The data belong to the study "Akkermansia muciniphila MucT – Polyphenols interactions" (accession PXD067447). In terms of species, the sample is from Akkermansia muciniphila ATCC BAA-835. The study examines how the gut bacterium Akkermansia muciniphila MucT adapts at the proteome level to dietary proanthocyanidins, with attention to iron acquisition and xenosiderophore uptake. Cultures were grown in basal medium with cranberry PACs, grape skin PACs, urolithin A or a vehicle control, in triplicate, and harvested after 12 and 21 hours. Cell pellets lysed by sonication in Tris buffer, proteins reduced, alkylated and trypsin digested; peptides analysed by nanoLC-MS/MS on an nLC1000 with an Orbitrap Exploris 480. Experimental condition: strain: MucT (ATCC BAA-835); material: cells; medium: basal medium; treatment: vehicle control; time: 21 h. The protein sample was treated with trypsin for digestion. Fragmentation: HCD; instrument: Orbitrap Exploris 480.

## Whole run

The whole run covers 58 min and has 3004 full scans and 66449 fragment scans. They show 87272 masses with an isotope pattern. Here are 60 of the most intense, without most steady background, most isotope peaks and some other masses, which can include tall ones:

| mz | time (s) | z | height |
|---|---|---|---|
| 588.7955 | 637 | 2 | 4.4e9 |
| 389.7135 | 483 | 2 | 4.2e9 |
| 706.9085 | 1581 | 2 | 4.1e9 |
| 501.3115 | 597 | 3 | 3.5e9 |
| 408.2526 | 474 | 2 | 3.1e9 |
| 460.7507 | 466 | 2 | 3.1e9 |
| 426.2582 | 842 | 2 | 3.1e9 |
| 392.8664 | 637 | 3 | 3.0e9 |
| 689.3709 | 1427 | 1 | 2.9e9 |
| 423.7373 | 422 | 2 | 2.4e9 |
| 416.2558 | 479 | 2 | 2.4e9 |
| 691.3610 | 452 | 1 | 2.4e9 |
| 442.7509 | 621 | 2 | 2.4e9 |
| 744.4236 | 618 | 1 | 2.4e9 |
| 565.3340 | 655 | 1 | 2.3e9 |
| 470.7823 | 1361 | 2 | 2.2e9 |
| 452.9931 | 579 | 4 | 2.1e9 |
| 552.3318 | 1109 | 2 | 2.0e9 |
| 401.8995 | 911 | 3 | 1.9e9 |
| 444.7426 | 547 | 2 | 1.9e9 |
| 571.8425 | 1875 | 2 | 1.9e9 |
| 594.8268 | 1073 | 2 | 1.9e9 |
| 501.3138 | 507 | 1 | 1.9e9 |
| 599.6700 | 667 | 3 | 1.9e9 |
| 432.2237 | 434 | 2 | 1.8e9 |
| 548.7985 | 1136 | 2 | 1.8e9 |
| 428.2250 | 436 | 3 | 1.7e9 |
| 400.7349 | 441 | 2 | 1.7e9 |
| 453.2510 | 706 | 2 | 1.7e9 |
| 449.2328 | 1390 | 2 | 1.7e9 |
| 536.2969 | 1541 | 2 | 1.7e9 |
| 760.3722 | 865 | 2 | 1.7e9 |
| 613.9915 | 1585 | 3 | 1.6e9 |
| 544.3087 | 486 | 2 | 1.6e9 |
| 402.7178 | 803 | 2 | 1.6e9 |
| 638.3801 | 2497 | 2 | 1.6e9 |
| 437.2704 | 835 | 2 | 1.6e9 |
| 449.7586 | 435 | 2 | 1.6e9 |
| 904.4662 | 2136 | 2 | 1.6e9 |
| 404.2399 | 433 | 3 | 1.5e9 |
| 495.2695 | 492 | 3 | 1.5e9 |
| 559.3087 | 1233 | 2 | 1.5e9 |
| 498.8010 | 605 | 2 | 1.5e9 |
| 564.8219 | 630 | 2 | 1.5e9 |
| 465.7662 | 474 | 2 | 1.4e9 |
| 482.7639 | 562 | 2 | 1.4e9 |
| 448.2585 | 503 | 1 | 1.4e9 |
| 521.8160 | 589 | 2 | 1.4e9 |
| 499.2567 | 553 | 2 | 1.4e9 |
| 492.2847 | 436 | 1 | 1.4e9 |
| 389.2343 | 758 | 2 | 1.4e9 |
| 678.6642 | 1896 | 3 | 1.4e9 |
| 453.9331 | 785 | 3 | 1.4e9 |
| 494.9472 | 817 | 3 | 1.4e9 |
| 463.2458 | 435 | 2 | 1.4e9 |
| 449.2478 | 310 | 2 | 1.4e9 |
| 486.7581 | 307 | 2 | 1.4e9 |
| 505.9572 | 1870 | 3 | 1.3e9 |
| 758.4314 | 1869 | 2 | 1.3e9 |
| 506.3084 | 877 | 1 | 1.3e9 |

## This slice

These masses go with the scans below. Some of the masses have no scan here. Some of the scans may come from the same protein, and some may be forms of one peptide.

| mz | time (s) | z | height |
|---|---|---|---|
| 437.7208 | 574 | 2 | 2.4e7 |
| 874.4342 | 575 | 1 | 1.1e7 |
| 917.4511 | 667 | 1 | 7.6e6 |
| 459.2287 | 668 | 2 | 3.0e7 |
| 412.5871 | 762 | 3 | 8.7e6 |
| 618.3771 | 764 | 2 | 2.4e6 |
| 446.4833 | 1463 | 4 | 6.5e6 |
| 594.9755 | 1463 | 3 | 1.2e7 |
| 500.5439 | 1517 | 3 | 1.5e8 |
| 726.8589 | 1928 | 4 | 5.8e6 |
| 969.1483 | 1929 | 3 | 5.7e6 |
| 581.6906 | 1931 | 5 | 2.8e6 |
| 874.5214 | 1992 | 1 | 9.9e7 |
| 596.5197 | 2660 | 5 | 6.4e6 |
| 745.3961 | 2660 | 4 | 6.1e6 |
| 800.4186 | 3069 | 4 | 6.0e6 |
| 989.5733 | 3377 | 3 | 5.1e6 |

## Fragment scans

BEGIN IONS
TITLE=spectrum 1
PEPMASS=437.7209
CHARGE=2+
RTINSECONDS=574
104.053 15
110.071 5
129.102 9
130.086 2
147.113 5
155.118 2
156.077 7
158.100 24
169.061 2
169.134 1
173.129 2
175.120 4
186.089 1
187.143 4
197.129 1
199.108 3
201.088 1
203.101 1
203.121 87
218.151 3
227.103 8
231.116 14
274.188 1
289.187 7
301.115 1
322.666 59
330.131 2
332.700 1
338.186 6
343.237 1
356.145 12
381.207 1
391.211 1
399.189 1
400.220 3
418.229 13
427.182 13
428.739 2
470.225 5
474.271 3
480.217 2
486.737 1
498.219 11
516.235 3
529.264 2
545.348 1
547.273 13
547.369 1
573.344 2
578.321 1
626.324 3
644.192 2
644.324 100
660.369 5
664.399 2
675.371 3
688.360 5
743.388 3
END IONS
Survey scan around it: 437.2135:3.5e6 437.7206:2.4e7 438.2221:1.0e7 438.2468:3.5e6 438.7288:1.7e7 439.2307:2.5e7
Best candidate: MVPEEAAK 99%
Identified fragments: y1 at 147.11; y2 at 218.15; y3 at 289.19; y4 at 418.23; y5 at 547.27; y6 at 644.32; y6^2+ at 322.67; y7 at 743.39; b2 at 231.12; y1-H2O at 129.10; y1-NH3 at 130.09; y4-H2O at 400.22; y5-H2O at 529.26; a2 at 203.12; internal VP-CO at 169.13; internal VP at 197.13; internal PE-CO at 199.11; internal EA at 201.09; internal PE at 227.10; internal EEA at 330.13; internal PEE at 356.15; internal PEEA at 427.18; internal PEEAA at 498.22; imm(M) at 104.05

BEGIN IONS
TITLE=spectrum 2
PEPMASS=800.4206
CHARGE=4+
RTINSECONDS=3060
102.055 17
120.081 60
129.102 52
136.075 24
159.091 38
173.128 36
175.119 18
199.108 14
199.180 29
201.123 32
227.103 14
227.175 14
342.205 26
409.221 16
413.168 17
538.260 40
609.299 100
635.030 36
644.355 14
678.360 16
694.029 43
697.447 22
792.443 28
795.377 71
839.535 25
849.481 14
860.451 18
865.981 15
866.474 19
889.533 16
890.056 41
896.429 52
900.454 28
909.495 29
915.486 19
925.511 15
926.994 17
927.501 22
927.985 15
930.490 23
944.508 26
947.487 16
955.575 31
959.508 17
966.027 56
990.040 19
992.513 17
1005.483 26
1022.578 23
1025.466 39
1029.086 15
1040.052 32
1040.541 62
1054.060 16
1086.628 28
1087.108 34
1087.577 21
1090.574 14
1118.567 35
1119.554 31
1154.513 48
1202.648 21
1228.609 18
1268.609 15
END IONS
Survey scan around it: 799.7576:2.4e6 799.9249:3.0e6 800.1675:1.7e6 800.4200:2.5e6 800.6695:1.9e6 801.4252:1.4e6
Best candidate: SLFPKSEVDKYGKPLAGIIEETWAEFSR isolated at M+1 90%
Identified fragments: y1 at 175.12; y3 at 409.22; y4 at 538.26; y5 at 609.30; y6 at 795.38; y7 at 896.43; y8 at 1025.47; y9 at 1154.51; b2 at 201.12; b17^2+ at 909.50; b18^2+ at 966.03; b18^3+ at 644.36; b19^2+ at 1022.58; b20^2+ at 1087.11; b25^3+ at 930.49; y16-NH3^2+ at 915.49; a2 at 173.13; internal II-CO at 199.18; internal II at 227.18; imm(E) at 102.06; imm(F) at 120.08; imm(Y) at 136.08; imm(W) at 159.09

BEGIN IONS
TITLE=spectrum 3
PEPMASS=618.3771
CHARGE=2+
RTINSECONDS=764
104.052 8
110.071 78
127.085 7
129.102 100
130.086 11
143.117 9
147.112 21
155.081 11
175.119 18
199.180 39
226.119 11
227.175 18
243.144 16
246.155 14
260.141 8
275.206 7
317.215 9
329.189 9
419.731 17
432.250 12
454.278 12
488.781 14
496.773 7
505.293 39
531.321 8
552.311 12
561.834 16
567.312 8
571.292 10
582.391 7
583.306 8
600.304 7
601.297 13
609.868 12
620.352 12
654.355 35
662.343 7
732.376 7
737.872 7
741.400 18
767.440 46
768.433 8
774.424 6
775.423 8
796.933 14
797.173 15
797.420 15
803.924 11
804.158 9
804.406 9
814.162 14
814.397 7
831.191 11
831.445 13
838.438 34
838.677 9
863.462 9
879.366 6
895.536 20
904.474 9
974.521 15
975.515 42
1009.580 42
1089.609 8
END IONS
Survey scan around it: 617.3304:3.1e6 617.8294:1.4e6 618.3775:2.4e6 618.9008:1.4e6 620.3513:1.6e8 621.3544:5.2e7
Best candidate: LINKLAEHGIK 99%
Identified fragments: y1 at 147.11; y3 at 317.22; y4 at 454.28; y6 at 654.36; y7 at 767.44; y8 at 895.54; y9 at 1009.58; y9^2+ at 505.29; y10^2+ at 561.83; b2 at 227.18; b5 at 582.39; b9^2+ at 488.78; y1-H2O at 129.10; y1-NH3 at 130.09; a2 at 199.18; p-NH3^2+ at 609.87; internal NK at 243.14; imm(H) at 110.07

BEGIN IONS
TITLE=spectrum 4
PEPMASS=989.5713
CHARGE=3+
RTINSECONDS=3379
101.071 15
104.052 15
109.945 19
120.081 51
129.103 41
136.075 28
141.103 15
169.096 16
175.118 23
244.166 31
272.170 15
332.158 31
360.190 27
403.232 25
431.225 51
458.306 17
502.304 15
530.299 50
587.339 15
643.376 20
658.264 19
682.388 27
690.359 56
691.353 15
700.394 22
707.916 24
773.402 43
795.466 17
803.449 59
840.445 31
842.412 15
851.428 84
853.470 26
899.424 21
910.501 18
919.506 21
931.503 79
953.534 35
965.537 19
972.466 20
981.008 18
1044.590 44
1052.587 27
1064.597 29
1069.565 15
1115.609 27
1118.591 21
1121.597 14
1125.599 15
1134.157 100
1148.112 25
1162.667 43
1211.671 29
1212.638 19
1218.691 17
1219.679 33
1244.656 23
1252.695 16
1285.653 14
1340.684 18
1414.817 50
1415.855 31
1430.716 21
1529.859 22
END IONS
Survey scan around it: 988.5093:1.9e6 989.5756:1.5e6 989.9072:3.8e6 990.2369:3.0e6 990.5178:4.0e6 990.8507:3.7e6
Best candidate: APYVVLGPPAVFIIDPVSGELIKSLFPK 90%
Identified fragments: y2 at 244.17; y11 at 1218.69; y13 at 1414.82; y13^2+ at 707.92; y14 at 1529.86; y21^2+ at 1134.16; y22^2+ at 1162.67; b2 at 169.10; b3 at 332.16; b4 at 431.23; b5 at 530.30; b6 at 643.38; b7 at 700.39; b10 at 965.54; b11 at 1064.60; b12 at 1211.67; y1-H2O at 129.10; b7-H2O at 682.39; a2 at 141.10; a4 at 403.23; internal PYV at 360.19; imm(F) at 120.08; imm(Y) at 136.08

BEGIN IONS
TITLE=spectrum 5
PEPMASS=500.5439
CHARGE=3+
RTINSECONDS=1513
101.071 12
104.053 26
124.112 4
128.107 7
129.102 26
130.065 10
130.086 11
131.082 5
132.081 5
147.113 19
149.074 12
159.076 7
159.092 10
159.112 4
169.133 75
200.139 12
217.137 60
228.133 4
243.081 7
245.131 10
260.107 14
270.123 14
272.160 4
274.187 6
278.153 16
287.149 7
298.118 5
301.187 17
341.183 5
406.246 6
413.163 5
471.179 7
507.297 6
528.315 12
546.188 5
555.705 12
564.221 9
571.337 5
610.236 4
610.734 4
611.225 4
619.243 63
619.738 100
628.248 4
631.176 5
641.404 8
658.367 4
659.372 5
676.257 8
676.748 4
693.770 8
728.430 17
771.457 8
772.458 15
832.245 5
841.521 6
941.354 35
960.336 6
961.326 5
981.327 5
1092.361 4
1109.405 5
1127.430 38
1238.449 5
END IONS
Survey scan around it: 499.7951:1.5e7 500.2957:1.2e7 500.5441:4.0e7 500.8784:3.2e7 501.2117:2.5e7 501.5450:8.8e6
Best candidate: not identified

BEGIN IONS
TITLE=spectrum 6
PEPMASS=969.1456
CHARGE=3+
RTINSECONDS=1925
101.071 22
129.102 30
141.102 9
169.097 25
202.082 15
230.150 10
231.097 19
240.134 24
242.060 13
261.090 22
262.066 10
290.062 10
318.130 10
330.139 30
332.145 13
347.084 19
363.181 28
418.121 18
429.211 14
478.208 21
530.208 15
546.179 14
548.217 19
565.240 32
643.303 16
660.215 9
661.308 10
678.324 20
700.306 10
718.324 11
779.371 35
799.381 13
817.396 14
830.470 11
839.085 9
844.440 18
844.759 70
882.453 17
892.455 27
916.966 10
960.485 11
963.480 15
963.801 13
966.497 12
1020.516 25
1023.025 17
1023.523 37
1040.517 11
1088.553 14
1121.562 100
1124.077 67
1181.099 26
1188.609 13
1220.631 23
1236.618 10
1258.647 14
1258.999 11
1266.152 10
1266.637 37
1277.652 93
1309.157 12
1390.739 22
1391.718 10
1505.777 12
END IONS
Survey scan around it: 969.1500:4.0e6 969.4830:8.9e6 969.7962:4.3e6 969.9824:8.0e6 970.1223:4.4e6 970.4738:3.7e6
Best candidate: MEIPFNQPHQHGPELDYIRDAIQR isolated at M+1 20% or MEIPFN[Deamidated]QPHQHGPELDYIRDAIQR 15% or MEIPFNQPHQ[Deamidated]HGPELDYIRDAIQR 10% or MEIPFNQ[Deamidated]PHQHGPELDYIRDAIQR 10%
Identified fragments (best match): y11 at 1391.72; y17^2+ at 1023.03; y21^2+ at 1266.15; b2 at 261.09; b12-NH3^2+ at 700.31; imm(Q) at 101.07; y17^2+ M+1 at 1023.52

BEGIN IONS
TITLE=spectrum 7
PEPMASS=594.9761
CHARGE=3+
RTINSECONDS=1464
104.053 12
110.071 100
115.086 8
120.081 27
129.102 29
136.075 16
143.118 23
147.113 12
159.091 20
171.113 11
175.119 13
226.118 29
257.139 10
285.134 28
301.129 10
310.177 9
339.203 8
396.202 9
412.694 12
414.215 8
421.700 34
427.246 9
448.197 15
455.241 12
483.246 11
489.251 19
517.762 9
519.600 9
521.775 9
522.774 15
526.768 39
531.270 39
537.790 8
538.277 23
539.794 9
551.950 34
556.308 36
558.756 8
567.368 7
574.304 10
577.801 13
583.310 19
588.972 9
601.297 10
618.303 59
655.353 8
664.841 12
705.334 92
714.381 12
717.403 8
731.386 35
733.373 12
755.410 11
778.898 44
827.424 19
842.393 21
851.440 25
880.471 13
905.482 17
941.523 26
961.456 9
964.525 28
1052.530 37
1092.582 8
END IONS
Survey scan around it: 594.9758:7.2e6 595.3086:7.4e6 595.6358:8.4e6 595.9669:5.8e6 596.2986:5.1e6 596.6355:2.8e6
Best candidate: AVFHYIPLHSSPAGMR 99%
Identified fragments: y1 at 175.12; y5 at 531.27; y7 at 705.33; y8 at 842.39; y8^2+ at 421.70; y10 at 1052.53; y10^2+ at 526.77; y12^2+ at 664.84; y13^2+ at 733.37; y13^3+ at 489.25; y14^3+ at 538.28; b2 at 171.11; b4 at 455.24; b5 at 618.30; b6 at 731.39; b8 at 941.52; b9^2+ at 539.79; b10^2+ at 583.31; y8-H2O^2+ at 412.69; y10-H2O^2+ at 517.76; b10-H2O^2+ at 574.30; a2 at 143.12; a4 at 427.25; p-H2O^3+ at 588.97; internal PAG at 226.12; internal FH-CO at 257.14; internal FH at 285.13; internal HY at 301.13; internal HYI at 414.22; internal FHY at 448.20; imm(M) at 104.05; imm(H) at 110.07; imm(F) at 120.08; imm(Y) at 136.08

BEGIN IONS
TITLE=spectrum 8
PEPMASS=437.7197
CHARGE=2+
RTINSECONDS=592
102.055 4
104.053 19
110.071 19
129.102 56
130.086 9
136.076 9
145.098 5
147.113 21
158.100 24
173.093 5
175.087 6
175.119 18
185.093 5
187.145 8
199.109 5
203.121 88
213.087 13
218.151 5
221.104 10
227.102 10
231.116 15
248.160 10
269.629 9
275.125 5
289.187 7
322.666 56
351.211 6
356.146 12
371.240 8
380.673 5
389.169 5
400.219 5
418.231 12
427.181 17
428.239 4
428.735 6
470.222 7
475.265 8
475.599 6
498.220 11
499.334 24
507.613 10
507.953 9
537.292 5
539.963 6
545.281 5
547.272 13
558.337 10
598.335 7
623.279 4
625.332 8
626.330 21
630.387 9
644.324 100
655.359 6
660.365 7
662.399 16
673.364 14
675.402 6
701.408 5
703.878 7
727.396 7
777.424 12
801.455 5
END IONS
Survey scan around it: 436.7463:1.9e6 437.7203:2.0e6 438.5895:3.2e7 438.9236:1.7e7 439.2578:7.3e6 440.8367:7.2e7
Same precursor as scan 1 and at about the same time. The peaks in common include scan 1's b2, y1, y2, y3, y4, y5, y6 and y6^2+.
Best candidate: MVPEEAAK 99%
Identified fragments: y1 at 147.11; y2 at 218.15; y3 at 289.19; y4 at 418.23; y5 at 547.27; y6 at 644.32; y6^2+ at 322.67; b2 at 231.12; y1-H2O at 129.10; y1-NH3 at 130.09; y4-H2O at 400.22; a2 at 203.12; internal PE-CO at 199.11; internal PE at 227.10; internal PEE at 356.15; internal PEEA at 427.18; internal PEEAA at 498.22; imm(E) at 102.06; imm(M) at 104.05

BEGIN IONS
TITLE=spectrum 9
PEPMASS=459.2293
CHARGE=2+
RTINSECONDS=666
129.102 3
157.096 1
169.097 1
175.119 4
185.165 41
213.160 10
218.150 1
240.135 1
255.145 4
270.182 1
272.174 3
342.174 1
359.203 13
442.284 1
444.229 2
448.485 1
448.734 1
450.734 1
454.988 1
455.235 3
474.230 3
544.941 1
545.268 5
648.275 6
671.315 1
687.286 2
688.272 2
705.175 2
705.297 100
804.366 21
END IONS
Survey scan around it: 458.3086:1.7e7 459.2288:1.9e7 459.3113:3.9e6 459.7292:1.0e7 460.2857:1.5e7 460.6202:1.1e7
Best candidate: IVGCADSPR 99%
Identified fragments: y1 at 175.12; y2 at 272.17; y3 at 359.20; y4 at 474.23; y5 at 545.27; y6 at 648.28; y7 at 705.30; y8 at 804.37; b2 at 213.16; b3 at 270.18; b5 at 444.23; y2-NH3 at 255.15; y3-NH3 at 342.17; y7-H2O at 687.29; y7-NH3 at 688.27; a2 at 185.17; internal VG-CO at 129.10; internal VG at 157.10

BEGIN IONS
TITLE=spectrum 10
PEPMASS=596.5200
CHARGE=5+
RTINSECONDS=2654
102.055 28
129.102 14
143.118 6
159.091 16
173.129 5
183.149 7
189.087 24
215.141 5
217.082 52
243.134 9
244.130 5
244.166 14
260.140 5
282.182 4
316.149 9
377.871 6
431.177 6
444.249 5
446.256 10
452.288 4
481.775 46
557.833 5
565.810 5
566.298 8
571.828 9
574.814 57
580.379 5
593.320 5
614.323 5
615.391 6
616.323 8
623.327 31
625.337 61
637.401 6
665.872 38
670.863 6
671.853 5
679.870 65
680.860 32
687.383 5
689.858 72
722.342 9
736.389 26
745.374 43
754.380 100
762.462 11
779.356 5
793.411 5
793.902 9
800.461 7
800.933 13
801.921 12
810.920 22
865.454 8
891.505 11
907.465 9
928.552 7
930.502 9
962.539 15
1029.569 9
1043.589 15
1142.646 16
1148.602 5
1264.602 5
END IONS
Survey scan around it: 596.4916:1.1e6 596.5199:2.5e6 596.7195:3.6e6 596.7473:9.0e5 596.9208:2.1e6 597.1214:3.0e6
Best candidate: SEVDKYGKPLAGIIEETWAEFSRKPK 99%
Identified fragments: y2 at 244.17; y5 at 615.39; y6 at 762.46; y7 at 891.51; y7^2+ at 446.26; y8 at 962.54; y8^2+ at 481.78; y9^2+ at 574.81; y10^2+ at 625.34; y11^2+ at 689.86; y12^2+ at 754.38; y13^2+ at 810.92; b2 at 217.08; b3 at 316.15; b4 at 431.18; b6 at 722.34; b7 at 779.36; b12^2+ at 623.33; b13^2+ at 679.87; b15^2+ at 800.93; b16^2+ at 865.45; y1-H2O at 129.10; y9-H2O^2+ at 565.81; y9-NH3^2+ at 566.30; y11-H2O^2+ at 680.86; y12-H2O^2+ at 745.37; y13-H2O^2+ at 801.92; b12-H2O^2+ at 614.32; b13-H2O^2+ at 670.86; a2 at 189.09; internal IE-CO at 215.14; internal IE at 243.13; internal DK at 244.13; internal PLA at 282.18; internal PLAGI at 452.29; imm(E) at 102.06; imm(W) at 159.09

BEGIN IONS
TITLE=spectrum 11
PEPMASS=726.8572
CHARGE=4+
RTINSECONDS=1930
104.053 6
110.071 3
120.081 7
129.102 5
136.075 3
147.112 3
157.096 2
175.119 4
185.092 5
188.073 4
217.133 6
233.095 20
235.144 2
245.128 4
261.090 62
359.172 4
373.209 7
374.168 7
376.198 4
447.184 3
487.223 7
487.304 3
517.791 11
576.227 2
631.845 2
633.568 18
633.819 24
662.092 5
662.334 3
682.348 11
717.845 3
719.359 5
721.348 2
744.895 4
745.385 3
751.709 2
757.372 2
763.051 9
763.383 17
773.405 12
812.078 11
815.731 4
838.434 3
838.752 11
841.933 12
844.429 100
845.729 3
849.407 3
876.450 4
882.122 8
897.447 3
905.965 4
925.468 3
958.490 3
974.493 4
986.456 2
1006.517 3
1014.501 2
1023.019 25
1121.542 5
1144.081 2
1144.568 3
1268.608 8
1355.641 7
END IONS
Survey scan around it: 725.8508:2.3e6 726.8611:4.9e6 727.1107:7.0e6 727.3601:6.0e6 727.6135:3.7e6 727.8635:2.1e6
Best candidate: MEIPFNQPHQHGPELDYIRDAIQR 90%
Identified fragments: y1 at 175.12; y4 at 487.30; y8^2+ at 517.79; y10^2+ at 631.85; y12^2+ at 744.90; y13^2+ at 773.41; y14^2+ at 841.93; y15^2+ at 905.97; y16^2+ at 974.49; y17^2+ at 1023.02; y17^3+ at 682.35; y19^2+ at 1144.08; y19^3+ at 763.05; y20^3+ at 812.08; y21^3+ at 844.43; y21^4+ at 633.57; y22^3+ at 882.12; b2 at 261.09; y15-NH3^2+ at 897.45; y17-NH3^2+ at 1014.50; a2 at 233.10; internal PF-CO at 217.13; internal PF at 245.13; internal PFN at 359.17; imm(M) at 104.05; imm(H) at 110.07; imm(F) at 120.08; imm(Y) at 136.08; y21^4+ M+1 at 633.82; y19^3+ M+1 at 763.38

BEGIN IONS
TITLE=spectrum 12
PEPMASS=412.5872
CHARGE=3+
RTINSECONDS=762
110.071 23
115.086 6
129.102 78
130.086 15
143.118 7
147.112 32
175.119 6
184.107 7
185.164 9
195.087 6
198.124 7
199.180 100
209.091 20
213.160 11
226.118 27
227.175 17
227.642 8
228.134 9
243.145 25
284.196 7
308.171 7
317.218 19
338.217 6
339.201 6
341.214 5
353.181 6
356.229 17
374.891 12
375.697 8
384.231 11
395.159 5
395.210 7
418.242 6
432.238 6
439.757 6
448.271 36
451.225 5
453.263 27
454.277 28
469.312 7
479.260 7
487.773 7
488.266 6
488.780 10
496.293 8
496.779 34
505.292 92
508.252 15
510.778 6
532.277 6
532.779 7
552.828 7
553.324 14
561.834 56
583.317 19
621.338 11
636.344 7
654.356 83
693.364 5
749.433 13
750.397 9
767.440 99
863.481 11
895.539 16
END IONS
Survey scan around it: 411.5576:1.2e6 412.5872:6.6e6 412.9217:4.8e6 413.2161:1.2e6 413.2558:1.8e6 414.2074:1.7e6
The same neutral mass as scan 3, in a different charge state and at about the same time. The peaks in common include that scan's y1, y3, y4, y6, y7, y8, y9^2+ and y10^2+.
Best candidate: LINKLAEHGIK 99%
Identified fragments: y1 at 147.11; y3 at 317.22; y4 at 454.28; y4^2+ at 227.64; y5 at 583.32; y6 at 654.36; y7 at 767.44; y8 at 895.54; y8^2+ at 448.27; y9^2+ at 505.29; y10^2+ at 561.83; y10^3+ at 374.89; b2 at 227.18; b3 at 341.21; b4 at 469.31; b9^2+ at 488.78; y1-H2O at 129.10; y1-NH3 at 130.09; y6-H2O at 636.34; y7-H2O at 749.43; y8-NH3^2+ at 439.76; y9-NH3^2+ at 496.78; y10-H2O^2+ at 552.83; y10-NH3^2+ at 553.32; a2 at 199.18; internal HG at 195.09; internal IN at 228.13; internal NK at 243.15; internal HGI at 308.17; internal INK at 356.23; imm(H) at 110.07

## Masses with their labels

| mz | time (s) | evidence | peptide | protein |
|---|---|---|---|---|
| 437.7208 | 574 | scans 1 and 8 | MVPEEAAK | Thioredoxin family protein (B2UQF0) |
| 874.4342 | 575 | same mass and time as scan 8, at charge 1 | MVPEEAAK | Thioredoxin family protein (B2UQF0) |
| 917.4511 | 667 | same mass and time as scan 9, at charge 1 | IVGCADSPR | Thioredoxin family protein (B2UQF0) |
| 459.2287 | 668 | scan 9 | IVGCADSPR | Thioredoxin family protein (B2UQF0) |
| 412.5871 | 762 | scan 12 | LINKLAEHGIK | TDP-4-keto-6-deoxy-D-glucose transaminase (B2UNW9) |
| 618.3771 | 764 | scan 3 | LINKLAEHGIK | TDP-4-keto-6-deoxy-D-glucose transaminase (B2UNW9) |
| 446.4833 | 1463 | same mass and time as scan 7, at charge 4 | AVFHYIPLHSSPAGMR | TDP-4-keto-6-deoxy-D-glucose transaminase (B2UNW9) |
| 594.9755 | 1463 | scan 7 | AVFHYIPLHSSPAGMR | TDP-4-keto-6-deoxy-D-glucose transaminase (B2UNW9) |
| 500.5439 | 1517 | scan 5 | unknown | - |
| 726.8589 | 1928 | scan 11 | MEIPFNQPHQHGPELDYIRDAIQR | TDP-4-keto-6-deoxy-D-glucose transaminase (B2UNW9) |
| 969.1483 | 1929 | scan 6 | MEIPFNQPHQHGPELDYIRDAIQR isolated at M+1 (only a guess) | TDP-4-keto-6-deoxy-D-glucose transaminase (B2UNW9), if the peptide is right |
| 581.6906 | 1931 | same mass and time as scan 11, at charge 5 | MEIPFNQPHQHGPELDYIRDAIQR | TDP-4-keto-6-deoxy-D-glucose transaminase (B2UNW9) |
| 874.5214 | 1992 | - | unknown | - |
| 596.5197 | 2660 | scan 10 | SEVDKYGKPLAGIIEETWAEFSRKPK | Thioredoxin family protein (B2UQF0) |
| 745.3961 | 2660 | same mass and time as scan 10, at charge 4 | SEVDKYGKPLAGIIEETWAEFSRKPK | Thioredoxin family protein (B2UQF0) |
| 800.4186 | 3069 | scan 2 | SLFPKSEVDKYGKPLAGIIEETWAEFSR isolated at M+1 | Thioredoxin family protein (B2UQF0) |
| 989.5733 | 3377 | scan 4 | APYVVLGPPAVFIIDPVSGELIKSLFPK | Thioredoxin family protein (B2UQF0) |

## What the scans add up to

- Scans 1, 2, 4, 8, 9 and 10: 5 peptides of Thioredoxin family protein (Amuc_0852, B2UQF0). These scans cover residues 120-190 of its 190 residues.
- Scans 3, 7, 11 and 12: 3 peptides of TDP-4-keto-6-deoxy-D-glucose transaminase (Amuc_0501, B2UNW9). These scans cover residues 1-24 and 306-332 of its 379 residues. Scan 6 may belong here too.